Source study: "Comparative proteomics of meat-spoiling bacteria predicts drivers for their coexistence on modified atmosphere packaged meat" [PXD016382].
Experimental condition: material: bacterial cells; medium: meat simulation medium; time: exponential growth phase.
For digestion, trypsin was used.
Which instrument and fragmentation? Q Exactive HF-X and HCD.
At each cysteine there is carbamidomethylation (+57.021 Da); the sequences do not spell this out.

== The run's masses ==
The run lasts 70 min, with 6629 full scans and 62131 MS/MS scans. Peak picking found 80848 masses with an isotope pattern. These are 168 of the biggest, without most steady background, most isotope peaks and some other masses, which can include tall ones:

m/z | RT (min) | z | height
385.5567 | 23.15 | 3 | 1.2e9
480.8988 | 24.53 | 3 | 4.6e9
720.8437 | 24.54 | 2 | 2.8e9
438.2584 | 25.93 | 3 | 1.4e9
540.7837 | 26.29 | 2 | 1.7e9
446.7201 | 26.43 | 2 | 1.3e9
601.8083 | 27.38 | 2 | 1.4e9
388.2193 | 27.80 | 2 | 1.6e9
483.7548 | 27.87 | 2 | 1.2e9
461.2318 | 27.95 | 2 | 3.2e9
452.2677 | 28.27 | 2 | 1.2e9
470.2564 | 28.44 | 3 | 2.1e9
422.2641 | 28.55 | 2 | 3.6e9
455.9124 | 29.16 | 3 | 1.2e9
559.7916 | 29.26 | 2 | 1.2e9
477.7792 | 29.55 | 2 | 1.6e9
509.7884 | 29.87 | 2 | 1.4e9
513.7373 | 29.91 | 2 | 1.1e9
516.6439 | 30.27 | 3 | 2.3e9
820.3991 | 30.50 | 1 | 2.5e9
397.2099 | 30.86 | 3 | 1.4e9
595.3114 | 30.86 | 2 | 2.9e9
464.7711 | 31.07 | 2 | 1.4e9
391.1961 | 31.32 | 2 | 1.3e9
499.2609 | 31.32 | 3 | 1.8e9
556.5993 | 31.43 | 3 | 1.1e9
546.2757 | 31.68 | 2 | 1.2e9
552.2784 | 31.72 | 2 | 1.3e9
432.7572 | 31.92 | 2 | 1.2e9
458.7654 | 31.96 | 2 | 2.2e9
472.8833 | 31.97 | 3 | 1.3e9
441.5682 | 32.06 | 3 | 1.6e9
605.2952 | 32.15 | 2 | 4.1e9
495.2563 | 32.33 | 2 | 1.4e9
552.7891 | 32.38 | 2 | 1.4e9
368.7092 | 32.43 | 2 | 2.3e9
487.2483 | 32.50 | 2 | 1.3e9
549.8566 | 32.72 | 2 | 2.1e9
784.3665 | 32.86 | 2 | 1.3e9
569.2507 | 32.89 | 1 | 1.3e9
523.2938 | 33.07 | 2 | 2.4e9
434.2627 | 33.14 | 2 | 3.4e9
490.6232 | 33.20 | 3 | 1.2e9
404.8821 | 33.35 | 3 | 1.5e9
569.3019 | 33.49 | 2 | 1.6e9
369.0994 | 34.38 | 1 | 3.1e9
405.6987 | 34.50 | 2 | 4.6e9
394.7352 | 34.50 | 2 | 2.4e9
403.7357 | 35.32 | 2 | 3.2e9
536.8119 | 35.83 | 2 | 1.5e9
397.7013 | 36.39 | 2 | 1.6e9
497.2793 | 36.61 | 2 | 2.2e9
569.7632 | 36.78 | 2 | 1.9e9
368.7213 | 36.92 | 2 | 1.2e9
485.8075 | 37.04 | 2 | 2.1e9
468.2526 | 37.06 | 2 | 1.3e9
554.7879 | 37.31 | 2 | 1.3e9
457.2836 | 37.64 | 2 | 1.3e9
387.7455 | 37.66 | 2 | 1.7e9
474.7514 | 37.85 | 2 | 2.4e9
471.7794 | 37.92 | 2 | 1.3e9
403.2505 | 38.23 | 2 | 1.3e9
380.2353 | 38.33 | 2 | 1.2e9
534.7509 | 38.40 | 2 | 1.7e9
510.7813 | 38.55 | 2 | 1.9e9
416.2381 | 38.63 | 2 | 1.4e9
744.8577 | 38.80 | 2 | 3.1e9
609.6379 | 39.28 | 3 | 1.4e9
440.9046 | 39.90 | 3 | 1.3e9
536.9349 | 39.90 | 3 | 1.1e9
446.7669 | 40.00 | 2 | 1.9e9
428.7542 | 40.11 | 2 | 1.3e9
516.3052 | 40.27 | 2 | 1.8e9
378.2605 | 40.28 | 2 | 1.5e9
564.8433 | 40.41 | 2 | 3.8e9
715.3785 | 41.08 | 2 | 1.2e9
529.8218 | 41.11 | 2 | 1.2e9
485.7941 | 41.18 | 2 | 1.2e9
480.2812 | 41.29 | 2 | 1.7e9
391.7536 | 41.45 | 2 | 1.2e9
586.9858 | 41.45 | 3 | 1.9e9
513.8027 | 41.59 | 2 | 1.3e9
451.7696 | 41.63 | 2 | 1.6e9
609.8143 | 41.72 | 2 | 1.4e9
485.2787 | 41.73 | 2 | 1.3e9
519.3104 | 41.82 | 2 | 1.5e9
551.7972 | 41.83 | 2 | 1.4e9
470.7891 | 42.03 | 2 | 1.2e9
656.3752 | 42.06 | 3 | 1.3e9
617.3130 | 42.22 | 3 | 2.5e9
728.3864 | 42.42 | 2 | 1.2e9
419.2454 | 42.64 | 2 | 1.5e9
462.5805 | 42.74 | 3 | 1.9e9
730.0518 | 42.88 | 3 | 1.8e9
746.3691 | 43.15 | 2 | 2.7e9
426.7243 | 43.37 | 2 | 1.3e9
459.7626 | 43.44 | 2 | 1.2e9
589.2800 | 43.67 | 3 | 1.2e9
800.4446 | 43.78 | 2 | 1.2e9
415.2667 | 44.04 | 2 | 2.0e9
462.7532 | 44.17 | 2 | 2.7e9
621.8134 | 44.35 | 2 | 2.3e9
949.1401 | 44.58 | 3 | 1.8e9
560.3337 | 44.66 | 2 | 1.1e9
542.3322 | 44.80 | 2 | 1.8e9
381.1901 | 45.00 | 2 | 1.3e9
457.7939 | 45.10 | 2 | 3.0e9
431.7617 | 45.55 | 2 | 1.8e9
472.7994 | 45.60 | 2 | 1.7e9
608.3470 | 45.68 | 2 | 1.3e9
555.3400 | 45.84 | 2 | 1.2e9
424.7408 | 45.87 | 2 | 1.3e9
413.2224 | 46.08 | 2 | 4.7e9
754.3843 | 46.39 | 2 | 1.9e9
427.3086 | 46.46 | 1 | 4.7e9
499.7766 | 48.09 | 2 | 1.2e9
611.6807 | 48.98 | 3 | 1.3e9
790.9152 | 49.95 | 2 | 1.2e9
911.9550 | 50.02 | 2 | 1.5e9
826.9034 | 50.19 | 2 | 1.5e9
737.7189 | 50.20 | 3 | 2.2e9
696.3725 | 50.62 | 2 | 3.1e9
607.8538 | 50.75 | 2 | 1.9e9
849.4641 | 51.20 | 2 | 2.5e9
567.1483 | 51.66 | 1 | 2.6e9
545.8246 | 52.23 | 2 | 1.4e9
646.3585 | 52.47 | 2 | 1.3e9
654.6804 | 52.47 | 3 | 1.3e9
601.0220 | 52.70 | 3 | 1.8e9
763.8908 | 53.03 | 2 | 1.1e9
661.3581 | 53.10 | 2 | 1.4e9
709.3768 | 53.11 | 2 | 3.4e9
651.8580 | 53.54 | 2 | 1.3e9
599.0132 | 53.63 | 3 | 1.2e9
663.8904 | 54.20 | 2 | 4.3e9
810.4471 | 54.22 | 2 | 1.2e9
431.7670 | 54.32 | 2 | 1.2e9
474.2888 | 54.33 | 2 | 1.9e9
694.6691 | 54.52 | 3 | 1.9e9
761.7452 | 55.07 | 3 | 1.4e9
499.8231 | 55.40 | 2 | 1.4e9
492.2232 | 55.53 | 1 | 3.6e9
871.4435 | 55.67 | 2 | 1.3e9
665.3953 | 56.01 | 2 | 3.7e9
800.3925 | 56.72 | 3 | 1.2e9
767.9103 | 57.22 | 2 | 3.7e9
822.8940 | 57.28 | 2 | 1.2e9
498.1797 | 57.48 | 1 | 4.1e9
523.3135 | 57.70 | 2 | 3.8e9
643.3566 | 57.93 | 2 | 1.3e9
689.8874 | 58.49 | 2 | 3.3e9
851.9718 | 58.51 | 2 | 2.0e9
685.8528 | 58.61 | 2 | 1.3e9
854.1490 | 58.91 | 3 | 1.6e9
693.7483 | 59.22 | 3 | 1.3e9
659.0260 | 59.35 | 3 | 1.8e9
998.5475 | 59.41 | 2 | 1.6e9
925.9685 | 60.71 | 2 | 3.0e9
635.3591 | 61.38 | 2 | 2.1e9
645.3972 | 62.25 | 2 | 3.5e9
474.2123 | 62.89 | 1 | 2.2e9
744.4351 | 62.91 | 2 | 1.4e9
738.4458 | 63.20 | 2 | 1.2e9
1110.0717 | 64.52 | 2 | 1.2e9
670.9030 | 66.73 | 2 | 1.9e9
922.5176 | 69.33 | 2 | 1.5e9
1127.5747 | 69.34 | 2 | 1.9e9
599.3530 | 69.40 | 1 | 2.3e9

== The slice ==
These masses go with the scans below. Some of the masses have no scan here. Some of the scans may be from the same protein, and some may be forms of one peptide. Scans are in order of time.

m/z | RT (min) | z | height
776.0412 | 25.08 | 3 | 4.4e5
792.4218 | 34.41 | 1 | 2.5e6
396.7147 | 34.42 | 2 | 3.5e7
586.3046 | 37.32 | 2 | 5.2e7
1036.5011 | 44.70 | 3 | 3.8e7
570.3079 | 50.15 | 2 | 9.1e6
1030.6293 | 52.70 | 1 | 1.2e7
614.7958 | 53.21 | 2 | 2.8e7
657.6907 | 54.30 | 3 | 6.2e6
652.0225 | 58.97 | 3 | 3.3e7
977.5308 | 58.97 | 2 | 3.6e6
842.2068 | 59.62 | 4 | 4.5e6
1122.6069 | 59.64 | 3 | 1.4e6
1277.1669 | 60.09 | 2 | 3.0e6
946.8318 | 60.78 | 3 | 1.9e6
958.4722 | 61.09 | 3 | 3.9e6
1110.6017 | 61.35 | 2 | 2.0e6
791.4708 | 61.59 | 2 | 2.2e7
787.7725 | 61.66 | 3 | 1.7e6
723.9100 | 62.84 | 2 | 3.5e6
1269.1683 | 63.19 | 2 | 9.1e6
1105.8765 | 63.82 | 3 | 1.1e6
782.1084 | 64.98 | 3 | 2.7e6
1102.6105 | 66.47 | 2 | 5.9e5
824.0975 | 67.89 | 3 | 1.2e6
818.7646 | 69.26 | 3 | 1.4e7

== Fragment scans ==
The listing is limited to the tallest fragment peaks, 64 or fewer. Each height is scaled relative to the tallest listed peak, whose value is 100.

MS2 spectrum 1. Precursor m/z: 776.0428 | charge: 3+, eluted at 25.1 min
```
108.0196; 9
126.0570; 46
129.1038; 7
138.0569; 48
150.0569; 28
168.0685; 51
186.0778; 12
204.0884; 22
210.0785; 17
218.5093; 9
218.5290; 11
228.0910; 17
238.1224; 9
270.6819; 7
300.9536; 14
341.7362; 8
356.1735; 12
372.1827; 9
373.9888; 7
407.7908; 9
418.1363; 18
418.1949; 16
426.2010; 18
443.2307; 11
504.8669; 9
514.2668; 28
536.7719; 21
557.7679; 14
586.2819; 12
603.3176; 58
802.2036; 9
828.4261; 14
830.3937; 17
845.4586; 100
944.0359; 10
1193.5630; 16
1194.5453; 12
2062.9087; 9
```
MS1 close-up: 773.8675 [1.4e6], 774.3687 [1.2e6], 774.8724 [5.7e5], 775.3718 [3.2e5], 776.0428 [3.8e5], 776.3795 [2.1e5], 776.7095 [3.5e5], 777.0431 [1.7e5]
Peak assignments: no assignments
Peptide: none found

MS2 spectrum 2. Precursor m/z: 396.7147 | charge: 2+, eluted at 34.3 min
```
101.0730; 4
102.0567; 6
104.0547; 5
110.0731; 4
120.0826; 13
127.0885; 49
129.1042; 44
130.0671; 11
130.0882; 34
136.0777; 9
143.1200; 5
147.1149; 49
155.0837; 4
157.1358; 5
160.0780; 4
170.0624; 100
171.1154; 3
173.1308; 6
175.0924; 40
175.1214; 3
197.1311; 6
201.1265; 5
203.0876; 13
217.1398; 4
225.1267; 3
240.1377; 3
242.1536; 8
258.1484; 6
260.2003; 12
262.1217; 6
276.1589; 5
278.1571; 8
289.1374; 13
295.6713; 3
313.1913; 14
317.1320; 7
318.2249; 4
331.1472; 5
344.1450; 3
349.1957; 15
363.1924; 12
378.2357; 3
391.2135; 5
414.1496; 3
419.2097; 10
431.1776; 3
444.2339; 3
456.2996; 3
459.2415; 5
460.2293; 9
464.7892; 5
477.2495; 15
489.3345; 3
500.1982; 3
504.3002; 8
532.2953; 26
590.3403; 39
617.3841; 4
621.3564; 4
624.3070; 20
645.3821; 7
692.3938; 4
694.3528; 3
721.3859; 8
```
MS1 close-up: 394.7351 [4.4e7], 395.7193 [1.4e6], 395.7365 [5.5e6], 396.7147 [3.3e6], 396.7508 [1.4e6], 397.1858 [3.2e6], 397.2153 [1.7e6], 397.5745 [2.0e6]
Peak assignments:
y1 +K 147.1149
y2 +M 278.1571
y3 +A 349.1957
y5 +IQ 590.3403
y5²⁺ 295.6713
y6 +M 721.3859
b2 +AM 203.0876
b4 +IQ 444.2339
y1-H2O 129.1042
y1-NH3 130.0882
y4-H2O 459.2415
y4-NH3 460.2293
a2 175.0924
int(IQA) 313.1913
int(QAM) 331.1472
immonium Q 101.0730
immonium M 104.0547
Peptide: AMIQAMK [secure, 99%]
From: 3-oxoacyl-[acyl-carrier-protein] synthase 2 (fabF, A0AAW9K1L4)

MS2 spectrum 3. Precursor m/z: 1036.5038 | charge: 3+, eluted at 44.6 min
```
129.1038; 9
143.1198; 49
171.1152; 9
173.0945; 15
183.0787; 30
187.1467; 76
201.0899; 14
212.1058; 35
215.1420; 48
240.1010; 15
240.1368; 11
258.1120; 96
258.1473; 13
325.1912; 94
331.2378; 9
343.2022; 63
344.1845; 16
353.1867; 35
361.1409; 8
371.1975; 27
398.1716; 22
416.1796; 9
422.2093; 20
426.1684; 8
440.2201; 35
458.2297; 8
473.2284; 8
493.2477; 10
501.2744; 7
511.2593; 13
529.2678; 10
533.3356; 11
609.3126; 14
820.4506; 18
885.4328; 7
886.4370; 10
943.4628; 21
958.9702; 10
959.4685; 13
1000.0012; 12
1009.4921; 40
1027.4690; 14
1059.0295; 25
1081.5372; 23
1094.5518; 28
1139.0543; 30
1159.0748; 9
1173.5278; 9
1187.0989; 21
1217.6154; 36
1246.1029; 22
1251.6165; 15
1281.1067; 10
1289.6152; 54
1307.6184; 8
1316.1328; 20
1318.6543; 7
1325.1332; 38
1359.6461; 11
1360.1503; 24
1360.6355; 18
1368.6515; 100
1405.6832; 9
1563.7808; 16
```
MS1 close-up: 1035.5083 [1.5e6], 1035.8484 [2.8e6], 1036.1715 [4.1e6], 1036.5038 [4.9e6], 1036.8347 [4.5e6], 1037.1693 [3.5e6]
Peak assignments:
y3 +AIK 331.2378
y5 +TT 533.3356
y8 +SAE 820.4506
y12 1217.6154
y12²⁺ 609.3126
y13 +T 1318.6543
y16 +GTS 1563.7808
y18²⁺ +AH 886.4370
y19²⁺ +N 943.4628
y20²⁺ +I 1000.0012
y21²⁺ +Y 1081.5372
y22²⁺ +D 1139.0543
y24²⁺ +DV 1246.1029
y25²⁺ +S 1289.6152
y26²⁺ +A 1325.1332
y27²⁺ +S 1368.6515
b2 +EA 201.0899
b3 +G 258.1120
b4 +I 371.1975
b5 +S 458.2297
b6 +A 529.2678
y1-H2O 129.1038
y25-NH3²⁺ 1281.1067
y26-H2O²⁺ 1316.1328
y27-H2O²⁺ 1359.6461
b2-H2O 183.0787
b3-H2O 240.1010
b4-H2O 353.1867
b5-H2O 440.2201
b6-H2O 511.2593
a2 173.0945
a4 343.2022
a6 501.2744
int(GI-CO) 143.1198
int(GI) 171.1152
int(GIS-H2O) 240.1368
int(GIS) 258.1473
int(SASD) 361.1409
int(PAND) 398.1716
y27-H2O²⁺ iso1 1360.1503
Peptide: EAGISASDVDYINAHGTSTPANDSAETTAIK isolated at M+1 [secure, 99%]
From: 3-oxoacyl-[acyl-carrier-protein] synthase 2 (fabF, A0AAW9K1L4)

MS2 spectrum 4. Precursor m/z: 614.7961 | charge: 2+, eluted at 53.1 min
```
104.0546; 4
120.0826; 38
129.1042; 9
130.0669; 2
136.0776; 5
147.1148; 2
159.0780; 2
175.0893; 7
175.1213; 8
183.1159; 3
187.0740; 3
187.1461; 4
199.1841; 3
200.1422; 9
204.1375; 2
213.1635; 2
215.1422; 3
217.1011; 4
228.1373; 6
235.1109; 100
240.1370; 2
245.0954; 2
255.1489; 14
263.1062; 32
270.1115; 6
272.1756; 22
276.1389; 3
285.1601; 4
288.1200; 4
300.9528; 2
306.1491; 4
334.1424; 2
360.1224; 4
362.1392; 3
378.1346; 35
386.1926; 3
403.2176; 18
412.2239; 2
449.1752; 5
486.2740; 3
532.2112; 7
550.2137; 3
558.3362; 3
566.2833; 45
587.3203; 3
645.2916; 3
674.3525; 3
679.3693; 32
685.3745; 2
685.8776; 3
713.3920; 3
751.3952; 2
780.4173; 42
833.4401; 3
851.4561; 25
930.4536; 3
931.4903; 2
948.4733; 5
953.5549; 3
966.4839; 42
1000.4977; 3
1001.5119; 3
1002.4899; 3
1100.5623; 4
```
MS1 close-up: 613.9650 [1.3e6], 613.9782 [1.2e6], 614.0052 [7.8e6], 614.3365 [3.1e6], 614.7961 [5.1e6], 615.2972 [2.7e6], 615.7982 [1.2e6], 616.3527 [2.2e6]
Peak assignments:
y1 +R 175.1213
y2 +P 272.1756
y3 +M 403.2176
y4 +Y 566.2833
y5 +L 679.3693
y6 +T 780.4173
y7 +A 851.4561
y8 +D 966.4839
b2 +DF 263.1062
b3 +D 378.1346
b4 +A 449.1752
y2-NH3 255.1489
y3-NH3 386.1926
y7-H2O 833.4401
y8-H2O 948.4733
b2-H2O 245.0954
b3-H2O 360.1224
b5-H2O 532.2112
b6-H2O 645.2916
a2 235.1109
int(DA-CO) 159.0780
int(DA) 187.0740
int(TL-CO) 187.1461
int(TL) 215.1422
int(FDA) 334.1424
immonium M 104.0546
immonium F 120.0826
immonium Y 136.0776
Peptide: DFDATLYMPR [secure, 99%]
From: 3-oxoacyl-[acyl-carrier-protein] synthase 2 (fabF, A0AAW9K1L4)

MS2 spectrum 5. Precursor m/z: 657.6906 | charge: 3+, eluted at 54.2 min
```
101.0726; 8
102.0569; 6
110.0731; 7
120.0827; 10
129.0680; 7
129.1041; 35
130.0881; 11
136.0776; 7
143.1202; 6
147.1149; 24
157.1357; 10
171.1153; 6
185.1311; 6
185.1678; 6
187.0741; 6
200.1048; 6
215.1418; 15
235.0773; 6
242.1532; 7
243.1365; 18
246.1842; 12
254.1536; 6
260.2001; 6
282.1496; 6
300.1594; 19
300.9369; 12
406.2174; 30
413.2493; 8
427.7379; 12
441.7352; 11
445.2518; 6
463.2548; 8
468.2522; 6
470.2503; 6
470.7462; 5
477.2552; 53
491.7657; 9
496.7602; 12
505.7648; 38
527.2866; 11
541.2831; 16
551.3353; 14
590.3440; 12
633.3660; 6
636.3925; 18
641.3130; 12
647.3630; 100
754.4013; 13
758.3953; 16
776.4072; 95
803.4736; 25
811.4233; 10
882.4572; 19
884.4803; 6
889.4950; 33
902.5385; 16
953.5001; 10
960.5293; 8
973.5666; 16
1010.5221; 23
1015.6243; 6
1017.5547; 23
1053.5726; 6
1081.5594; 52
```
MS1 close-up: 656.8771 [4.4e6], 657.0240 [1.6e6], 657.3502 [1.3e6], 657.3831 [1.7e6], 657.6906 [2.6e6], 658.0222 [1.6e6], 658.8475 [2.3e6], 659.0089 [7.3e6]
Peak assignments:
y1 +K 147.1149
y2 +V 246.1842
y3 +C 406.2174
y4 +A 477.2552
y5 +I 590.3440
y6 +G 647.3630
y7 +E 776.4072
y8 +I 889.4950
y8²⁺ 445.2518
y9 +A 960.5293
y10 +G 1017.5547
b2 +SM(ox) 235.0773
b6 641.3130
b7 +L 754.4013
b8 +G 811.4233
b9 +A 882.4572
b9²⁺ 441.7352
b10 +A 953.5001
b11 +G 1010.5221
b11²⁺ 505.7648
b12 +A 1081.5594
b12²⁺ 541.2831
y1-H2O 129.1041
y1-NH3 130.0881
y7-H2O 758.3953
b10-H2O²⁺ 468.2522
b11-H2O²⁺ 496.7602
int(GA-CO) 101.0726
int(GA) 129.0680
int(LG-CO) 143.1202
int(AI-CO) 157.1357
int(LG) 171.1153
int(AI) 185.1311
int(EG) 187.0741
int(GAA) 200.1048
int(IE-CO) 215.1418
int(LGA) 242.1532
int(IE) 243.1365
int(IEG-H2O) 282.1496
int(IEG) 300.1594
immonium E 102.0569
immonium H 110.0731
Peptide: SM(ox)VGHLLGAAGAIEGIACVK isolated at M+1 [secure, 99%]
From: 3-oxoacyl-[acyl-carrier-protein] synthase 2 (fabF, A0AAW9K1L4)

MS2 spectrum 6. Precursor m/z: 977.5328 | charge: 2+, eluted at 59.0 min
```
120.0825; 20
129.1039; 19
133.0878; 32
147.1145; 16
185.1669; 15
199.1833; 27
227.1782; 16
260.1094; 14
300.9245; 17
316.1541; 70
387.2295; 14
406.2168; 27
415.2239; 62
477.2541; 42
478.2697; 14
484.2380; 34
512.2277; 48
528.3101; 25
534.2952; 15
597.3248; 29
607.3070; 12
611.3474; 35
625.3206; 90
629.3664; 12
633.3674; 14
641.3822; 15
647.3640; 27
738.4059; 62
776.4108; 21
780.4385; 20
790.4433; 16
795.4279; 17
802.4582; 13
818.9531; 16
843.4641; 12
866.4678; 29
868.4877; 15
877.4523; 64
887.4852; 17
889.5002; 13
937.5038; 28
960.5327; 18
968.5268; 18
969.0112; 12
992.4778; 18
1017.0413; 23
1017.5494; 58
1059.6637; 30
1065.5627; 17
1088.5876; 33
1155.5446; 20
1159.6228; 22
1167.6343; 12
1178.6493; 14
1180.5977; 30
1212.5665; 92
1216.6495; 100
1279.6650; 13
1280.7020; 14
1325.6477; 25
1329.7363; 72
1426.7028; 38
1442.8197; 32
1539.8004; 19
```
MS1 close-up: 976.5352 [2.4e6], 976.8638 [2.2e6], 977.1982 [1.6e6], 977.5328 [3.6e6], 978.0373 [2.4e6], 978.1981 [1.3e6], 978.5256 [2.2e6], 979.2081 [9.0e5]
Peak assignments:
y1 +K 147.1145
y3 +CV 406.2168
y4 +A 477.2541
y6 +GI 647.3640
y7 +E 776.4108
y9 +AI 960.5327
y10 +G 1017.5494
y11 +A 1088.5876
y12 +A 1159.6228
y13 +G 1216.6495
y14 +L 1329.7363
y15 +L 1442.8197
y16²⁺ +H 790.4433
y17²⁺ +G 818.9531
y18²⁺ +V 868.4877
b6 625.3206
b7 +L 738.4059
b8 +G 795.4279
b9 +A 866.4678
b10 +A 937.5038
b12 +GA 1065.5627
b13 +I 1178.6493
y1-H2O 129.1039
b6-H2O 607.3070
a6 597.3248
parent-H2O²⁺ 968.5268
parent-NH3²⁺ 969.0112
int(LL-CO) 199.1833
int(LL) 227.1782
int(CV) 260.1094
Peptide: SMVGHLLGAAGAIEGIACVK [secure, 99%]
From: 3-oxoacyl-[acyl-carrier-protein] synthase 2 (fabF, A0AAW9K1L4)

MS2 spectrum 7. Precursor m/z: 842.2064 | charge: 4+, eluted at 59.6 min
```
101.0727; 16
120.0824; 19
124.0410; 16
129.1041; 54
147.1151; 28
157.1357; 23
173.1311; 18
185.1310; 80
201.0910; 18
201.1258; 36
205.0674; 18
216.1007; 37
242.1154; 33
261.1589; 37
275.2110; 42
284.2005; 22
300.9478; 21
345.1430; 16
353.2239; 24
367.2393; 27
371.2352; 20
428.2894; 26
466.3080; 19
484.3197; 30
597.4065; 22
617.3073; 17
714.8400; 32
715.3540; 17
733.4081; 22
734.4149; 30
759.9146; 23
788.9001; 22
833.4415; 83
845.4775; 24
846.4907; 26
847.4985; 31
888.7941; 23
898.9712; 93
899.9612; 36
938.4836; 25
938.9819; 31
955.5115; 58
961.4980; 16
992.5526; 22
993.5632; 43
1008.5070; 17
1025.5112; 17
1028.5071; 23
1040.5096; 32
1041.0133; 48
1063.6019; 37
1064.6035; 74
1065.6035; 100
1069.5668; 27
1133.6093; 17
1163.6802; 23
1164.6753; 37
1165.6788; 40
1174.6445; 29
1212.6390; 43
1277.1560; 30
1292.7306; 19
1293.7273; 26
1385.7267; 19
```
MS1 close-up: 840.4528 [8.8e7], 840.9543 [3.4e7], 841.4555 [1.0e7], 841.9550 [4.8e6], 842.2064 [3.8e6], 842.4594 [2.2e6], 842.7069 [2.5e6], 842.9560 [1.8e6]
Peak assignments:
y1 +K 147.1151
y2 +K 275.2110
y7 734.4149
y8 +L 847.4985
y11 +PTE 1174.6445
y14²⁺ +TDK 759.9146
y15²⁺ +F 833.4415
y16²⁺ +M 898.9712
y17²⁺ +I 955.5115
y19²⁺ +DL 1069.5668
y20²⁺ +Q 1133.6093
y22²⁺ +GT 1212.6390
y23²⁺ +E 1277.1560
b2 +LA 185.1310
b3 +V 284.2005
b4 +S 371.2352
b5 +L 484.3197
b6 +L 597.4065
y1-H2O 129.1041
b4-H2O 353.2239
b5-H2O 466.3080
a2 157.1357
int(SQE) 345.1430
immonium Q 101.0727
immonium F 120.0824
Peptide: LAVSLLSQEGTQDLIMFTDKPTELSSAVDKK isolated at M+1 [secure, 98%]
From: DUF695 domain-containing protein (RAK27_14285, A0AAW9K513)

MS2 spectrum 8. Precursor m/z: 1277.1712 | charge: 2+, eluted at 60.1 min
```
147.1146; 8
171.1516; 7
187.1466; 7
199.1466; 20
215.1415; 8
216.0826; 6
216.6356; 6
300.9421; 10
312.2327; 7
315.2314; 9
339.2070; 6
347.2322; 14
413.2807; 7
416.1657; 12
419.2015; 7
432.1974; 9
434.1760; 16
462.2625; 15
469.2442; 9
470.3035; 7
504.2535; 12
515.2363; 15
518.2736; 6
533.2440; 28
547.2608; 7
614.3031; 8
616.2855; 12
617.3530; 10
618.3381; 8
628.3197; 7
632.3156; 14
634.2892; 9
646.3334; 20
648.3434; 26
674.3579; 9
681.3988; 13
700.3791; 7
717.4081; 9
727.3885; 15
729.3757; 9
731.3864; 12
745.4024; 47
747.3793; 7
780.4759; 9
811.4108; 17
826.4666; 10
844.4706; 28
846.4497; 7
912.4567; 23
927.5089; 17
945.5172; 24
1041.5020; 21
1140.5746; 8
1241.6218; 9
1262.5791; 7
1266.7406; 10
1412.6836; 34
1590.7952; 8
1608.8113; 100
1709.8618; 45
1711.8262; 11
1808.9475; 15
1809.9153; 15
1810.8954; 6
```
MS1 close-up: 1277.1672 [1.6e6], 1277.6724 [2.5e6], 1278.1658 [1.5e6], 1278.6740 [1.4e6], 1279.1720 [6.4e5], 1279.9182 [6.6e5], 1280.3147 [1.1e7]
Peak assignments:
y1 +K 147.1146
y3 +SL 347.2322
y4 +D 462.2625
y5 +W 648.3434
y6 +Y 811.4108
y7 +T 912.4567
y8 +E 1041.5020
y9 +V 1140.5746
y10 +T 1241.6218
y12 +GN 1412.6836
y14 +PV 1608.8113
y15 +T 1709.8618
b2 +VV 199.1466
b3 +I 312.2327
b4 +T 413.2807
b5 +G 470.3035
b7 +M(ox)G 674.3579
b8 +A 745.4024
b9 +V 844.4706
b10 +T 945.5172
y13-H2O²⁺ 747.3793
y14-H2O 1590.7952
b8-CH4SO 681.3988
b8-H2O 727.3885
b9-CH4SO 780.4759
b9-H2O 826.4666
b10-H2O 927.5089
a2 171.1516
a8 717.4081
int(IT-CO) 187.1466
int(IT) 215.1415
int(ITGM(ox)) 419.2015
int(PVGNT) 469.2442
Peptide: VVITGM(ox)GAVTPVGNTVETYWDSLK [secure, 99%]
From: 3-oxoacyl-[acyl-carrier-protein] synthase 2 (fabF, A0AAW9K1L4)

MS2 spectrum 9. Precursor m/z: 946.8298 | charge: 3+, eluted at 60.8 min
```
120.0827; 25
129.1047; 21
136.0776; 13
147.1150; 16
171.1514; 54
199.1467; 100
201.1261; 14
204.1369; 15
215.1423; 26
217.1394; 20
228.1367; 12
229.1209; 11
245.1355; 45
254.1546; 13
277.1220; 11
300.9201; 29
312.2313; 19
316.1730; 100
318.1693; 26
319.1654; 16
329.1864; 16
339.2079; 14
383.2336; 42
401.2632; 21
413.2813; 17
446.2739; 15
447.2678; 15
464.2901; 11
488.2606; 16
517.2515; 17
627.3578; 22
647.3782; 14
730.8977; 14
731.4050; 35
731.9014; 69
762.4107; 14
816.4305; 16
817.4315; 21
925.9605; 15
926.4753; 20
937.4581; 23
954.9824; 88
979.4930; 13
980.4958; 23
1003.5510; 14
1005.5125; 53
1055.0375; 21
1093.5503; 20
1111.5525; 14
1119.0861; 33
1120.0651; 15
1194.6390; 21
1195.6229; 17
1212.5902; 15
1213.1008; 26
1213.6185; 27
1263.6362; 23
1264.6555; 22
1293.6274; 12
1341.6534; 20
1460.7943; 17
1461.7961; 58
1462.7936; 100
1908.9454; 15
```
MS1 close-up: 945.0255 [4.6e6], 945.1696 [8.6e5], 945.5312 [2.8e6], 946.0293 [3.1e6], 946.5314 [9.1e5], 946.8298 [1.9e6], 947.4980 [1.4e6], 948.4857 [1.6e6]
Peak assignments:
y1 +K 147.1150
y2 +G 204.1369
y3 +N(deam) 319.1654
y4 +K 447.2678
y6 +SL 647.3782
y7 +D 762.4107
y9 +YW 1111.5525
y10 +T 1212.5902
y11 +E 1341.6534
y17 1908.9454
y17²⁺ 954.9824
y18²⁺ +T 1005.5125
y19²⁺ +V 1055.0375
y21²⁺ +GA 1119.0861
y23²⁺ +GM 1213.1008
y24²⁺ +T 1263.6362
b2 +VV 199.1467
b3 +I 312.2313
b4 +T 413.2813
y1-H2O 129.1047
y9-H2O 1093.5503
a2 171.1514
int(GAV) 228.1367
int(PVG) 254.1546
int(GAVT) 329.1864
immonium Y 136.0776
Peptide: VVITGMGAVTPVGNTVETYWDSLKN(deam)GK isolated at M+1 [uncertain, 60%]; or something else [uncertain, 40%]
From: 3-oxoacyl-[acyl-carrier-protein] synthase 2 (fabF, A0AAW9K1L4), if the peptide is right

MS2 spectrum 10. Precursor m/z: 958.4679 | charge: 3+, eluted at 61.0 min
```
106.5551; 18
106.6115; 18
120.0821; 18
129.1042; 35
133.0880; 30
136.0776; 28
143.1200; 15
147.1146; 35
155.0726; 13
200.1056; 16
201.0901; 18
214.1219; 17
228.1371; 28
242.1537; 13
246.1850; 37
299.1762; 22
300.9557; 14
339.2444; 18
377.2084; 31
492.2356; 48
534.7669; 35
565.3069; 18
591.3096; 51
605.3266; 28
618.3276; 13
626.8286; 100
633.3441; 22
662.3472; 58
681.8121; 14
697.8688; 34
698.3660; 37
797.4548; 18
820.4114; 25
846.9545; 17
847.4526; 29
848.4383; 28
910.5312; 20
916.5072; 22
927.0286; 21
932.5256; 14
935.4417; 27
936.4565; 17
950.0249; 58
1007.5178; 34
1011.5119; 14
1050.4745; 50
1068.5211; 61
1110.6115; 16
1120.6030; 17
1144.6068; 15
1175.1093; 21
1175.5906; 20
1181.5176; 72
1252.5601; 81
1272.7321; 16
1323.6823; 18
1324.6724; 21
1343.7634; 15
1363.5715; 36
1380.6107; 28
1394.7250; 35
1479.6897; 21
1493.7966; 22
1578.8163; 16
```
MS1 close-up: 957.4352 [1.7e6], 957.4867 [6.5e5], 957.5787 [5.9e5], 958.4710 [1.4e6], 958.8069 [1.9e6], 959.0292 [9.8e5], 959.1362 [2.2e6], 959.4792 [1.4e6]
Peak assignments:
y1 +K 147.1146
y3 +TE 377.2084
y4 +D 492.2356
y5 +L 605.3266
y7 +SQ 820.4114
y8 +D 935.4417
y9 +D 1050.4745
y10 +M 1181.5176
y11 +A 1252.5601
y12 +Q 1380.6107
y13 +V 1479.6897
b5 633.3441
b7 +SQ 848.4383
b8 +Y 1011.5119
b9 +G 1068.5211
b9²⁺ 534.7669
b10²⁺ +I 591.3096
b11²⁺ +A 626.8286
b12 +A 1323.6823
b12²⁺ 662.3472
b13 +A 1394.7250
b13²⁺ 697.8688
b14 +V 1493.7966
b16²⁺ +QA 846.9545
y1-H2O 129.1042
y12-H2O²⁺ 681.8121
int(QA) 200.1056
int(AAA) 214.1219
int(VQ) 228.1371
int(QL) 242.1537
int(AVQ) 299.1762
immonium F 120.0821
immonium Y 136.0776
b13²⁺ iso1 698.3660
b16²⁺ iso1 847.4526
Peptide: RTDLFSQYGIAAAVQAMDDSQLDTEK [probable, 90%]
From: 3-oxoacyl-[acyl-carrier-protein] synthase 2 (fabF, A0AAW9K1L4)
Probable second peptide in the scan: KPISEELIAEIEGFDVK (2+), giving y2 246.1850, b3 339.2444, y5 565.3069, b7 797.4548, b8 910.5312, y9 1007.5178, y10 1120.6030, y14 1578.8163

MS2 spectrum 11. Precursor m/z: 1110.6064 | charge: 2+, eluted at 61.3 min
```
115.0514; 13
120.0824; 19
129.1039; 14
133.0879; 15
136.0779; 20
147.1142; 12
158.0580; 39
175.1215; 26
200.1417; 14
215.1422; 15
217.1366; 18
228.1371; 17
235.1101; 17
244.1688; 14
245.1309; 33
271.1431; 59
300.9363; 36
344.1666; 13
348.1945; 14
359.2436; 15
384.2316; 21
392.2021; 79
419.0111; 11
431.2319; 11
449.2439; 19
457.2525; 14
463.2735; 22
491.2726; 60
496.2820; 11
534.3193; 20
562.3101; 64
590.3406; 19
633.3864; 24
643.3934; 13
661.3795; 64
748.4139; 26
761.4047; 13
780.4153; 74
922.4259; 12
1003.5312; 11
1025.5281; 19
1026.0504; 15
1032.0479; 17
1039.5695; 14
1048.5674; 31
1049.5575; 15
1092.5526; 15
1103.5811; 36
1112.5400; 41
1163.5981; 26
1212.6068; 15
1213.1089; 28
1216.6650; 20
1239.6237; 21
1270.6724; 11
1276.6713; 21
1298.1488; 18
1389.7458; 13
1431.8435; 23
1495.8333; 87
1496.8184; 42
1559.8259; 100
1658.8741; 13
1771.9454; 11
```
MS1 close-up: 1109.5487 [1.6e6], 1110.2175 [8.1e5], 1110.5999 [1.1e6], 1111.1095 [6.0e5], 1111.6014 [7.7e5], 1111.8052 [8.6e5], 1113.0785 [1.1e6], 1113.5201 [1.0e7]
Peak assignments:
y1 +R 175.1215
y3 +AI 359.2436
y6 +GNI 643.3934
y11 1103.5811
y12 +I 1216.6650
y15 +PM(ox)V 1559.8259
y15²⁺ 780.4153
y16 +V 1658.8741
b5 562.3101
b6 +V 661.3795
y15-CH4SO 1495.8333
y15-CH4SO²⁺ 748.4139
b12-H2O 1270.6724
a6 633.3864
int(VPM(ox)) 344.1666
int(VIGN) 384.2316
int(PFF) 392.2021
int(PM(ox)VI) 457.2525
int(PFFV) 491.2726
immonium F 120.0824
Peptide: VAPFFVPM(ox)VIGNM(ox)AAGNIAIR [probable, 90%]
From: 3-oxoacyl-[acyl-carrier-protein] synthase 2 (fabF, A0AAW9K1L4)

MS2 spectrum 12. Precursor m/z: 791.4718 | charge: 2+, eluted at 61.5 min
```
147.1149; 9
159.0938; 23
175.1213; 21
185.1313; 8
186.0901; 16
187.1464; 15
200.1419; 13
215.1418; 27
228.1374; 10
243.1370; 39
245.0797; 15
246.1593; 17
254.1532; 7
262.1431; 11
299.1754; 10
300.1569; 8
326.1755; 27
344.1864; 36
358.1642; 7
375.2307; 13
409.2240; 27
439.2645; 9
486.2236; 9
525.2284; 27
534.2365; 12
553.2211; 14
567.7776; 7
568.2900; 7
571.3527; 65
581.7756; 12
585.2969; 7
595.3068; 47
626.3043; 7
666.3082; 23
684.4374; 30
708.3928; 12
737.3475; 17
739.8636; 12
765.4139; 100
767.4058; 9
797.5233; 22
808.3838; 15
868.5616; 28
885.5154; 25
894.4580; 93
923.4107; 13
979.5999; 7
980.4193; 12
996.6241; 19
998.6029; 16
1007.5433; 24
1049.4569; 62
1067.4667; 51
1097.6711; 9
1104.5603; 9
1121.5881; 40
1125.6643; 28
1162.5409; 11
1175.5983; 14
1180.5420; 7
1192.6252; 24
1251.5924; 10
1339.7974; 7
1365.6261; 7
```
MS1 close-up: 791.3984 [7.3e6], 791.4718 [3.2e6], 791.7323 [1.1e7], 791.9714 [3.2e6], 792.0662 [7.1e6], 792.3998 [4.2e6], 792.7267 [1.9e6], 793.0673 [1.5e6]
Peak assignments:
y1 +K 147.1149
y2 +D 262.1431
y3 +I 375.2307
y5 +PV 571.3527
y6 +L 684.4374
y7 +I 797.5233
y8 +A 868.5616
y9 +Q 996.6241
y10 +E 1125.6643
y12 +TI 1339.7974
b2 +LE 243.1370
b3 +T 344.1864
y9-NH3 979.5999
b3-H2O 326.1755
b4-H2O 439.2645
b7-H2O 767.4058
a2 215.1418
Peptide: LETIEQAILPVIDK [secure, 99%]
From: DUF695 domain-containing protein (RAK27_14285, A0AAW9K513)

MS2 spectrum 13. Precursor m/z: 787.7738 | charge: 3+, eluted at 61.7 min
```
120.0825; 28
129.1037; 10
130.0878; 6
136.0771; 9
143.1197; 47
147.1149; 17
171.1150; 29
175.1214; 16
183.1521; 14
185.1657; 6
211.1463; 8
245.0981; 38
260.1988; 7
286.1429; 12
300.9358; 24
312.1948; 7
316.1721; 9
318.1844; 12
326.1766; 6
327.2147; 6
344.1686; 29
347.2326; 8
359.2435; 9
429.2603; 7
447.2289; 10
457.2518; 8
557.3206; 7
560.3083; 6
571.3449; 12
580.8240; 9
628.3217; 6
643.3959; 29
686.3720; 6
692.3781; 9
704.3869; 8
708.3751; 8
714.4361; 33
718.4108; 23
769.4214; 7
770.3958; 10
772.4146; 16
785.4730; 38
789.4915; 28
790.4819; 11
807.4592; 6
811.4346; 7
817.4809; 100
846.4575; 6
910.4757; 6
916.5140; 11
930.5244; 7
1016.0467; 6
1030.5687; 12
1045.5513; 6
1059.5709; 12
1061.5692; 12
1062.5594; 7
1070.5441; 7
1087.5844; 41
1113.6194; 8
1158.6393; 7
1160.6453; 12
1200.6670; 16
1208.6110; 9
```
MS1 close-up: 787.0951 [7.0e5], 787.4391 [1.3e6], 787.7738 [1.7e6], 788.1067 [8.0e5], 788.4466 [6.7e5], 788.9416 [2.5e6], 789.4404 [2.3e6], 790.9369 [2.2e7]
Peak assignments:
y1 +R 175.1214
y3 +AI 359.2435
y6 +GNI 643.3959
y7 +A 714.4361
y8 +A 785.4730
y9 +M 916.5140
y10 +N 1030.5687
y11 +G 1087.5844
y12 +I 1200.6670
y15²⁺ +PM(ox)V 772.4146
b3 +RVA 327.2147
b5 +PF 571.3449
b6 +F 718.4108
b7 +V 817.4809
b9 +PM(ox) 1061.5692
b10 +V 1160.6453
b10²⁺ 580.8240
y11-NH3 1070.5441
a7 789.4915
int(VA-CO) 143.1197
int(VA) 171.1150
int(PM(ox)) 245.0981
int(APF) 316.1721
int(VPM(ox)) 344.1686
int(PM(ox)VI) 457.2518
int(PM(ox)VIGN) 628.3217
immonium F 120.0825
Peptide: RVAPFFVPM(ox)VIGNMAAGNIAIR isolated at M+1 [probable, 90%]; or RVAPFFVP(ox)MVIGNMAAGNIAIR isolated at M+1 [outside chance, 5%]
The peaks do not settle the modification site.
From: 3-oxoacyl-[acyl-carrier-protein] synthase 2 (fabF, A0AAW9K1L4)

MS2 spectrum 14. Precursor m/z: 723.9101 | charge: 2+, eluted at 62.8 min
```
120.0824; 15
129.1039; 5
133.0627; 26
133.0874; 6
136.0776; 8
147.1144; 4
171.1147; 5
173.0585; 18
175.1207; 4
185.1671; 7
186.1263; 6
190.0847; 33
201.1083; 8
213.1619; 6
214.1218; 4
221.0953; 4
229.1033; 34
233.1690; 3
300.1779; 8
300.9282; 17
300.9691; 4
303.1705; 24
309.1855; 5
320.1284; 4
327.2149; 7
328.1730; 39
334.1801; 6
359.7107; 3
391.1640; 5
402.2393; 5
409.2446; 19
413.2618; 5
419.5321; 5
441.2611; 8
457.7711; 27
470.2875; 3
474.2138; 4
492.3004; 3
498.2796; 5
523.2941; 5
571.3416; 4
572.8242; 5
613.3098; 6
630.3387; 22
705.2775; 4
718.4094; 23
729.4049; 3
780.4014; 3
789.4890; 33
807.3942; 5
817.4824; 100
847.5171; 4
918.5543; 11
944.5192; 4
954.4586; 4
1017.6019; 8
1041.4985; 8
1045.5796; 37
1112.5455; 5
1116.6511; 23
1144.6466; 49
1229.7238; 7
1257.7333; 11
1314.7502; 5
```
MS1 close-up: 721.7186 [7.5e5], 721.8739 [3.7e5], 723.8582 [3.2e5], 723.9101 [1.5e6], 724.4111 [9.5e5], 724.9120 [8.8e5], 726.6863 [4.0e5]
Peak assignments:
y1 +N 133.0627
y2 +G 190.0847
y3 +I 303.1705
y4 +V 402.2393
y6 +PM 630.3387
y7 +V 729.4049
b3 +RVA 327.2149
b5 +PF 571.3416
b6 +F 718.4094
b6²⁺ 359.7107
b7 +V 817.4824
b7²⁺ 409.2446
b8²⁺ +P 457.7711
b9 +M 1045.5796
b9²⁺ 523.2941
b10 +V 1144.6466
b10²⁺ 572.8242
b11 +I 1257.7333
b12 +G 1314.7502
y2-NH3 173.0585
y6-NH3 613.3098
a7 789.4890
a10 1116.6511
int(VA) 171.1147
int(VI-CO) 185.1671
int(PM-CO) 201.1083
int(VI) 213.1619
int(PM) 229.1033
int(VPM) 328.1730
int(PMVI) 441.2611
int(PMVIG) 498.2796
immonium F 120.0824
Peptide: RVAPFFVPMVIGN [secure, 99%]
From: 3-oxoacyl-[acyl-carrier-protein] synthase 2 (fabF, A0AAW9K1L4)

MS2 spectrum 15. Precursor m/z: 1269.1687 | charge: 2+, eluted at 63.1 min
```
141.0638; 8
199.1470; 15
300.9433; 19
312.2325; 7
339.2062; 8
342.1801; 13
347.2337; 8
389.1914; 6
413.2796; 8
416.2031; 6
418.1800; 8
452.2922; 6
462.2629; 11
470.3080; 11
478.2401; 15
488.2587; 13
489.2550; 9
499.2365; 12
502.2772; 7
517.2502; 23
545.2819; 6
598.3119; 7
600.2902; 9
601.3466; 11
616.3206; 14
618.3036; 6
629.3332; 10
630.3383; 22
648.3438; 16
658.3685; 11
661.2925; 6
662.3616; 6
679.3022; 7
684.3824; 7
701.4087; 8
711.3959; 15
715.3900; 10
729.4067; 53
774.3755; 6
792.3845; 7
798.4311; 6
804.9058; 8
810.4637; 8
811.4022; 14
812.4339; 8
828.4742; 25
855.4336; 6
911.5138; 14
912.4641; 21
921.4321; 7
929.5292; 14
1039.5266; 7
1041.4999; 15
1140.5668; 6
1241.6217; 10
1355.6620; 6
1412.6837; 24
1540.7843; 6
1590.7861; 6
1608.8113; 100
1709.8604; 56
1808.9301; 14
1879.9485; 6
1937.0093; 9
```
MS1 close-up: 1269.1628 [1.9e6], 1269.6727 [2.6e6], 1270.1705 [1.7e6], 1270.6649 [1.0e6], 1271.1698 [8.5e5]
Compared with scan 8, the neutral mass is about 16.01 Da lighter. Shared peaks include that scan's y6, y7, y8, y9, y10, y12, y14 and y15. Moved by the same mass: scan 8's b7 to 658.3685, b8 to 729.4067, b9 to 828.4742, b10 to 929.5292.
Peak assignments:
y3 +SLK 347.2337
y4 +D 462.2629
y5 +W 648.3438
y6 +Y 811.4022
y7 +T 912.4641
y8 +E 1041.4999
y9 +V 1140.5668
y10 +T 1241.6217
y11 +N 1355.6620
y12 +G 1412.6837
y14 +PV 1608.8113
y14²⁺ 804.9058
y15 +T 1709.8604
y15²⁺ 855.4336
y16 +V 1808.9301
y17 +A 1879.9485
y18 +G 1937.0093
b2 +VV 199.1470
b3 +I 312.2325
b4 +T 413.2796
b5 +G 470.3080
b6 +M 601.3466
b7 +G 658.3685
b8 +A 729.4067
b9 +V 828.4742
b10 +T 929.5292
y5-H2O 630.3383
y14-H2O 1590.7861
b5-H2O 452.2922
b8-H2O 711.3959
b9-H2O 810.4637
b10-H2O 911.5138
a8 701.4087
Peptide: VVITGMGAVTPVGNTVETYWDSLK [secure, 99%]
From: 3-oxoacyl-[acyl-carrier-protein] synthase 2 (fabF, A0AAW9K1L4)

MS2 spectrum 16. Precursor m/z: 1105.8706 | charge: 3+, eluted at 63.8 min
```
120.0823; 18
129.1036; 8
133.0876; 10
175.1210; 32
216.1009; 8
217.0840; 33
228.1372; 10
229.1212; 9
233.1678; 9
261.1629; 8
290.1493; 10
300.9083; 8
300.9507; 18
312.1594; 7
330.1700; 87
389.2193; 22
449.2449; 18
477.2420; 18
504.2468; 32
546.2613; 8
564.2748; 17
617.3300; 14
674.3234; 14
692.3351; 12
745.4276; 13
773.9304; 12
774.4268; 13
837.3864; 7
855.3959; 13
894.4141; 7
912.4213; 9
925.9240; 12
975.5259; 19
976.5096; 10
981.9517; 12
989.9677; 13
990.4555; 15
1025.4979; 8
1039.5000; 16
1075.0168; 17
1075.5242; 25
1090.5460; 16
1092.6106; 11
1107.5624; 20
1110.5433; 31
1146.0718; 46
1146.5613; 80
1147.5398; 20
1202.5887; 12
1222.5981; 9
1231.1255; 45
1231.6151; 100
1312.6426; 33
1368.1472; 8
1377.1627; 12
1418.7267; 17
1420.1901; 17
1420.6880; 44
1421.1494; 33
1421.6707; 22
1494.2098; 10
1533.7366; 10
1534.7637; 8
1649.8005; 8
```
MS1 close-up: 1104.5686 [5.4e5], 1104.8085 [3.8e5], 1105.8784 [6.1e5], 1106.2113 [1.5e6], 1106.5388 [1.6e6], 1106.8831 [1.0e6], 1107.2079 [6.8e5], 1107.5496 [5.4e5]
Peak assignments:
y1 +R 175.1210
y2 +D 290.1493
y3 +V 389.2193
y4 +D 504.2468
y5 +I 617.3300
y6 +K 745.4276
y8 +TE 975.5259
y9 +D 1090.5460
y12 +SQL 1418.7267
y13 +D 1533.7366
y16²⁺ +AMD 925.9240
y17²⁺ +Q 989.9677
y18²⁺ +V 1039.5000
y19²⁺ +A 1075.0168
y20²⁺ +A 1110.5433
y21²⁺ +A 1146.0718
y22²⁺ +I 1202.5887
y23²⁺ +G 1231.1255
y24²⁺ +Y 1312.6426
y26²⁺ +SQ 1420.1901
b2 +TD 217.0840
b3 +L 330.1700
b4 +F 477.2420
b5 +S 564.2748
b6 +Q 692.3351
b7 +Y 855.3959
b8 +G 912.4213
b9 +I 1025.4979
y23-NH3²⁺ 1222.5981
y25-NH3²⁺ 1368.1472
b3-H2O 312.1594
b5-H2O 546.2613
b6-H2O 674.3234
b7-H2O 837.3864
b8-H2O 894.4141
b16-H2O 1649.8005
a4 449.2449
int(SQ) 216.1009
int(VQ) 228.1372
int(DL) 229.1212
int(LF-CO) 233.1678
int(LF) 261.1629
immonium F 120.0823
y19²⁺ iso1 1075.5242
y26²⁺ iso1 1420.6880
Peptide: TDLFSQYGIAAAVQAMDDSQLDTEKIDVDR [probable, 90%]
From: 3-oxoacyl-[acyl-carrier-protein] synthase 2 (fabF, A0AAW9K1L4)

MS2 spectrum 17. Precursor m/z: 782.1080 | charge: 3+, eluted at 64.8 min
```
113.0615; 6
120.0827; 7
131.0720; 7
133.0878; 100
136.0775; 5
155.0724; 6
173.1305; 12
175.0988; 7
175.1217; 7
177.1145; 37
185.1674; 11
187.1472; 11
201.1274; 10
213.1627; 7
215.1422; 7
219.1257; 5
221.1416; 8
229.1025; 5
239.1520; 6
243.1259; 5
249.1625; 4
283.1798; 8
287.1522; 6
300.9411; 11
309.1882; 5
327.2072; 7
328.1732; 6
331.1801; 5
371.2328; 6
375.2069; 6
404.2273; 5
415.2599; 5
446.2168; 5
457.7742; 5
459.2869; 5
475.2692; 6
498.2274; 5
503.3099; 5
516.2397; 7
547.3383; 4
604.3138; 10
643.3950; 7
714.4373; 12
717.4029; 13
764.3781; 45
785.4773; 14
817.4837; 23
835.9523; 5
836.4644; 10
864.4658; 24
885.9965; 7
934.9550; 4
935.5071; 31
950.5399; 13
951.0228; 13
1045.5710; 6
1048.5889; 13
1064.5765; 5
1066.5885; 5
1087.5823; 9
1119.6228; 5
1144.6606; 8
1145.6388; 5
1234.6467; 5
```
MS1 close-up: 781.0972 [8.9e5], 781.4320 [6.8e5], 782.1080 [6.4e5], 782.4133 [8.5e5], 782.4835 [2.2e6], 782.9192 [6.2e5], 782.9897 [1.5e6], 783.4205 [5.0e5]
Against scan 14, this peptide measures about 897.50 Da heavier. Shared peaks include that scan's b7, b8²⁺, b9 and b10. Moved by the same mass: scan 14's y2 to 1087.5823 (y11 here).
Peak assignments:
y1 +R 175.1217
y6 643.3950
y7 +A 714.4373
y8 +A 785.4773
y11 +GNM 1087.5823
b7 817.4837
b8²⁺ +P 457.7742
b9 +M 1045.5710
b10 +V 1144.6606
b2-NH3 239.1520
immonium F 120.0827
Peptide: RVAPFFVPMVIGNMAAGNIAIR [probable, 90%]
From: 3-oxoacyl-[acyl-carrier-protein] synthase 2 (fabF, A0AAW9K1L4)
Probable second peptide in the scan: SLEDALAFIEAGATR (2+), giving b2 201.1274, y5 475.2692, b5 516.2397, y6 604.3138, y7 717.4029, y8 864.4658, y9 935.5071, y10 1048.5889

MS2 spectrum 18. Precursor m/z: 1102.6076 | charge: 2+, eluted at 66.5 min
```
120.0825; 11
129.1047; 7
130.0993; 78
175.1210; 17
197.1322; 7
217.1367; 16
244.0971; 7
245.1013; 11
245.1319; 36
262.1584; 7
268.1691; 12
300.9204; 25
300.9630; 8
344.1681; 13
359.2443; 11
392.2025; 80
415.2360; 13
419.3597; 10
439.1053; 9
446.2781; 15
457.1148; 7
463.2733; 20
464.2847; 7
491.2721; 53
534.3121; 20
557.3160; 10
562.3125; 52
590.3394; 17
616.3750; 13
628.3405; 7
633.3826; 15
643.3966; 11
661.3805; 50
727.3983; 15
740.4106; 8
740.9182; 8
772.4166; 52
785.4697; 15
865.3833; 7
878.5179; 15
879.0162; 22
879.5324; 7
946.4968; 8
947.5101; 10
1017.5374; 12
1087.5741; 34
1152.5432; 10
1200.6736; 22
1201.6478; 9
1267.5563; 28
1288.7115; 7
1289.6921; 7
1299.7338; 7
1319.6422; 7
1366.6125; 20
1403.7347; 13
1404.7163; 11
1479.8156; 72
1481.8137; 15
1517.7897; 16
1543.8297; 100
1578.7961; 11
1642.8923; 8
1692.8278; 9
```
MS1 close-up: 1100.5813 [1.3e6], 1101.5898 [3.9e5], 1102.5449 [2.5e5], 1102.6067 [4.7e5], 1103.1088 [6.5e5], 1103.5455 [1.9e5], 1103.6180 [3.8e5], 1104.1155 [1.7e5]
Against scan 11, this peptide measures about 16.00 Da lighter. Shared peaks include that scan's b5, b6, y1, y3 and y6. Shifted by that mass, divided by the ion's charge: that scan's y11 to 1087.5741, y12 to 1200.6736, y15 to 1543.8297, y15²⁺ to 772.4166, y16 to 1642.8923.
Peak assignments:
y1 +R 175.1210
y3 +AI 359.2443
y6 +GNI 643.3966
y8 +AA 785.4697
y11 +GNM 1087.5741
y12 +I 1200.6736
y13 +V 1299.7338
y15 +PM(ox) 1543.8297
y15²⁺ 772.4166
y16 +V 1642.8923
y19²⁺ +PFF 1017.5374
b3 +VAP 268.1691
b4 +F 415.2360
b5 +F 562.3125
b6 +V 661.3805
b7-H2O 740.4106
a5 534.3121
a6 633.3826
int(VPM(ox)) 344.1681
int(PFF) 392.2025
int(PFFV) 491.2721
immonium F 120.0825
Peptide: VAPFFVPM(ox)VIGNMAAGNIAIR [secure, 99%]
From: 3-oxoacyl-[acyl-carrier-protein] synthase 2 (fabF, A0AAW9K1L4)
Probable second peptide in the scan: VVDSINVLVDSTVTAMEEER (2+), giving b6 628.3405, y7 865.3833, y11 1267.5563, y14 1578.7961, y15 1692.8278

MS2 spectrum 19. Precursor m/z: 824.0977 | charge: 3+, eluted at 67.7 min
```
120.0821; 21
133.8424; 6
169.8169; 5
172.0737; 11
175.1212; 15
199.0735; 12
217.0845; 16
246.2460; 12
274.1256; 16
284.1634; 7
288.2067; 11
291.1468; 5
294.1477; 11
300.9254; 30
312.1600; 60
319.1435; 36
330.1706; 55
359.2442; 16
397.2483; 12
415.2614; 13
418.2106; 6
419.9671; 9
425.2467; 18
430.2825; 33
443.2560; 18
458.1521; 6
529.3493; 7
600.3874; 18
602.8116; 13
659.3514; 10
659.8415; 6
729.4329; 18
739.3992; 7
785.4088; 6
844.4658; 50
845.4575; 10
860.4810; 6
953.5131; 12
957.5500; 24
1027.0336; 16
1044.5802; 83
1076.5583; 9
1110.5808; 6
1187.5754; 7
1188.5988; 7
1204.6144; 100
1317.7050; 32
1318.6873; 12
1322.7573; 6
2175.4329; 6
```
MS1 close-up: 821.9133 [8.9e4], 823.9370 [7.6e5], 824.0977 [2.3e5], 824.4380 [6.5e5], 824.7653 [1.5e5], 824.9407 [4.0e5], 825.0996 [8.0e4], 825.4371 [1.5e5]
Peak assignments:
y1 +R 175.1212
y6 739.3992
y9 +EEL 1110.5808
y16²⁺ 860.4810
y18²⁺ +GE 953.5131
y19²⁺ +M(ox) 1027.0336
y20²⁺ +V 1076.5583
b2 +NG 172.0737
b3 +F 319.1435
b4 +V 418.2106
a3 291.1468
immonium F 120.0821
Peptide: NGFVM(ox)GEGAGVLVLEELQHALDR [probable, 90%]
From: 3-oxoacyl-[acyl-carrier-protein] synthase 2 (fabF, A0AAW9K1L4)

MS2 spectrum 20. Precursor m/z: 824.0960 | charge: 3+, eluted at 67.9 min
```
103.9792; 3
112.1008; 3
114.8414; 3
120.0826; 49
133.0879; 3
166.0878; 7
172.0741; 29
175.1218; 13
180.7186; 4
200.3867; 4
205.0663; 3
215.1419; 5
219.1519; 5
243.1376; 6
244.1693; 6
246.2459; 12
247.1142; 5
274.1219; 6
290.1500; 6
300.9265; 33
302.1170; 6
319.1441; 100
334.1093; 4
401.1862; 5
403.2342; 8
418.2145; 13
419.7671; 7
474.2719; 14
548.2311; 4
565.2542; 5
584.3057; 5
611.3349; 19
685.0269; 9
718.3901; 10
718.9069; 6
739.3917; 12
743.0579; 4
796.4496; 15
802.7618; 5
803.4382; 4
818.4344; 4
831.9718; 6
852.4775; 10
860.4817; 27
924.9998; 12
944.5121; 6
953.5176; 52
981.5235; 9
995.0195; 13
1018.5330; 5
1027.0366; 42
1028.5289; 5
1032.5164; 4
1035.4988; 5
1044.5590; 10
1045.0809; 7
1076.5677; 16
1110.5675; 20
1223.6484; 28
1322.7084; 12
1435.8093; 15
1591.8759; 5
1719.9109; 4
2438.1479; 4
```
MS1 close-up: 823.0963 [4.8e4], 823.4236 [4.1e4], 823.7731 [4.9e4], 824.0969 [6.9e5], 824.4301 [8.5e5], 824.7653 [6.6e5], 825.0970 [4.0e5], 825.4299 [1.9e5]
Same precursor as scan 19 and at about the same time. The peaks in common include scan 19's b4, y1, y6, y9, y16²⁺, y18²⁺, y19²⁺ and y20²⁺.
Peak assignments:
y1 +R 175.1218
y2 +D 290.1500
y3 +L 403.2342
y4 +A 474.2719
y5 +H 611.3349
y6 +Q 739.3917
y7 +L 852.4775
y8 +E 981.5235
y9 +E 1110.5675
y10 +L 1223.6484
y11 +V 1322.7084
y12 +L 1435.8093
y14 +GV 1591.8759
y14²⁺ 796.4496
y15²⁺ +A 831.9718
y16²⁺ +G 860.4817
y17²⁺ +E 924.9998
y18²⁺ +G 953.5176
y19²⁺ +M(ox) 1027.0366
y20²⁺ +V 1076.5677
b2 +NG 172.0741
b3 +F 319.1441
b4 +V 418.2145
b5 +M(ox) 565.2542
y18-H2O²⁺ 944.5121
y19-NH3²⁺ 1018.5330
b3-NH3 302.1170
b4-NH3 401.1862
b5-NH3 548.2311
parent-CH4SO³⁺ 802.7618
int(M(ox)G) 205.0663
int(LE-CO) 215.1419
int(LE) 243.1376
int(VM(ox)) 247.1142
int(M(ox)GE) 334.1093
immonium F 120.0826
Peptide: NGFVM(ox)GEGAGVLVLEELQHALDR [secure, 99%]
From: 3-oxoacyl-[acyl-carrier-protein] synthase 2 (fabF, A0AAW9K1L4)

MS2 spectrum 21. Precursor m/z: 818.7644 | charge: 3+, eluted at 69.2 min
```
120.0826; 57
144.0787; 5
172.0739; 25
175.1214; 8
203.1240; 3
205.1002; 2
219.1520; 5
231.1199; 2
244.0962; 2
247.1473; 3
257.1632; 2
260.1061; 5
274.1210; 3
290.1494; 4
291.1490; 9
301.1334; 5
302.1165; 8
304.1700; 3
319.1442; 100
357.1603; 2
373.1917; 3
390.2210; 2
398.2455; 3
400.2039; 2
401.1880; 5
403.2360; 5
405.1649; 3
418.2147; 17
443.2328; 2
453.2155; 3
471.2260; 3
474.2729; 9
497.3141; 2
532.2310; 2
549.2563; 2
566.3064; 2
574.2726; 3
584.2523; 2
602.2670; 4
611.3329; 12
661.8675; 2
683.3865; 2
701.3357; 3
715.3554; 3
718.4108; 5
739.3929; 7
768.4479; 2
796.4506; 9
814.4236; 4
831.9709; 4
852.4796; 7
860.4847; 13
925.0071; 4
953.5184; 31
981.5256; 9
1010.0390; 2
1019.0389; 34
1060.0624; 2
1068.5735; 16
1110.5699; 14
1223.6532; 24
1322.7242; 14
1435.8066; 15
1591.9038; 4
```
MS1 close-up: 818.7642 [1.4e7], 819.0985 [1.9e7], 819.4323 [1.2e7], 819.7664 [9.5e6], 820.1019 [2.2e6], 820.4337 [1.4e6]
Compared with scan 20, the neutral mass is about 15.99 Da lighter. The peaks in common include that scan's y11, y12, y14, y14²⁺, y15²⁺, y16²⁺, y17²⁺ and y18²⁺. Shifted by that mass, divided by the ion's charge: scan 20's b5 to 549.2563, y19²⁺ to 1019.0389, y20²⁺ to 1068.5735.
Peak assignments:
y1 +R 175.1214
y2 +D 290.1494
y3 +L 403.2360
y4 +A 474.2729
y5 +H 611.3329
y6 +Q 739.3929
y7 +L 852.4796
y8 +E 981.5256
y9 +E 1110.5699
y10 +L 1223.6532
y11 +V 1322.7242
y11²⁺ 661.8675
y12 +L 1435.8066
y12²⁺ 718.4108
y14 +GV 1591.9038
y14²⁺ 796.4506
y15²⁺ +A 831.9709
y16²⁺ +G 860.4847
y17²⁺ +E 925.0071
y18²⁺ +G 953.5184
y19²⁺ +M 1019.0389
y20²⁺ +V 1068.5735
b2 +NG 172.0739
b3 +F 319.1442
b4 +V 418.2147
b5 +M 549.2563
y19-H2O²⁺ 1010.0390
y20-NH3²⁺ 1060.0624
b3-H2O 301.1334
b3-NH3 302.1165
b4-H2O 400.2039
b4-NH3 401.1880
b5-NH3 532.2310
a2 144.0787
a3 291.1490
a4 390.2210
int(VM-CO) 203.1240
int(GF) 205.1002
int(FV-CO) 219.1520
int(VM) 231.1199
int(GEG) 244.0962
int(FV) 247.1473
int(GFV) 304.1700
immonium F 120.0826
Peptide: NGFVMGEGAGVLVLEELQHALDR [secure, 99%]
From: 3-oxoacyl-[acyl-carrier-protein] synthase 2 (fabF, A0AAW9K1L4)

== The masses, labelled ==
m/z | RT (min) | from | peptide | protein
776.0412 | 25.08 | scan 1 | unknown | -
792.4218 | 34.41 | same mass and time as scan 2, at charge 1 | AMIQAMK | fabF
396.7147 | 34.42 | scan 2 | AMIQAMK | fabF
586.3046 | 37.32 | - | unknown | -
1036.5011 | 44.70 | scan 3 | EAGISASDVDYINAHGTSTPANDSAETTAIK isolated at M+1 | fabF
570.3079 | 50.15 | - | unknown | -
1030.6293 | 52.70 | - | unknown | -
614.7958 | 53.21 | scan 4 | DFDATLYMPR | fabF
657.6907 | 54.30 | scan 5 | SM(ox)VGHLLGAAGAIEGIACVK isolated at M+1 | fabF
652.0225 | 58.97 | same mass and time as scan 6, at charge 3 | SMVGHLLGAAGAIEGIACVK | fabF
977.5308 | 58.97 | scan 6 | SMVGHLLGAAGAIEGIACVK | fabF
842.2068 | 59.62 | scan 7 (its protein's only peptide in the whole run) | LAVSLLSQEGTQDLIMFTDKPTELSSAVDKK isolated at M+1 | DUF695 domain-containing protein (A0AAW9K513) (rests on one peptide)
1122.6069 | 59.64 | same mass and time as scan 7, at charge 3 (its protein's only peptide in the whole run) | LAVSLLSQEGTQDLIMFTDKPTELSSAVDKK isolated at M+1 | DUF695 domain-containing protein (A0AAW9K513) (rests on one peptide)
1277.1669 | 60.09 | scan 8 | VVITGM(ox)GAVTPVGNTVETYWDSLK | fabF
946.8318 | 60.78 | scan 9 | VVITGMGAVTPVGNTVETYWDSLKN(deam)GK isolated at M+1 (uncertain) | fabF, if the peptide is right
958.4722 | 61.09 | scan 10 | RTDLFSQYGIAAAVQAMDDSQLDTEK | fabF
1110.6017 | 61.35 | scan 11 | VAPFFVPM(ox)VIGNM(ox)AAGNIAIR | fabF
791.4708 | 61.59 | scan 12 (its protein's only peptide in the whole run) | LETIEQAILPVIDK | DUF695 domain-containing protein (A0AAW9K513) (rests on one peptide)
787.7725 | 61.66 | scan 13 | RVAPFFVPM(ox)VIGNMAAGNIAIR isolated at M+1 (site uncertain) | fabF
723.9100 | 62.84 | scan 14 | RVAPFFVPMVIGN | fabF
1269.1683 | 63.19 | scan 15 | VVITGMGAVTPVGNTVETYWDSLK | fabF
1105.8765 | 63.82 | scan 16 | TDLFSQYGIAAAVQAMDDSQLDTEKIDVDR | fabF
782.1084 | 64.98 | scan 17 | RVAPFFVPMVIGNMAAGNIAIR | fabF
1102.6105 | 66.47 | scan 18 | VAPFFVPM(ox)VIGNMAAGNIAIR | fabF
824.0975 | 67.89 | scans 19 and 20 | NGFVM(ox)GEGAGVLVLEELQHALDR | fabF
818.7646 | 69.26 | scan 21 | NGFVMGEGAGVLVLEELQHALDR | fabF

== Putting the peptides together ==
- Scans 2, 3, 4, 5, 6, 8, 10, 11, 13, 14, 15, 16, 17, 18, 19, 20 and 21: 11 peptides of 3-oxoacyl-[acyl-carrier-protein] synthase 2 (fabF, A0AAW9K1L4). These scans cover residues 4-27, 54-63, 68-98, 127-148, 225-247, 280-317 and 335-354 of its 414 residues. Scan 9 may belong here too.
- Scans 7 and 12: 2 peptides of DUF695 domain-containing protein (RAK27_14285, A0AAW9K513). These scans cover residues 62-75 and 79-109 of its 141 residues.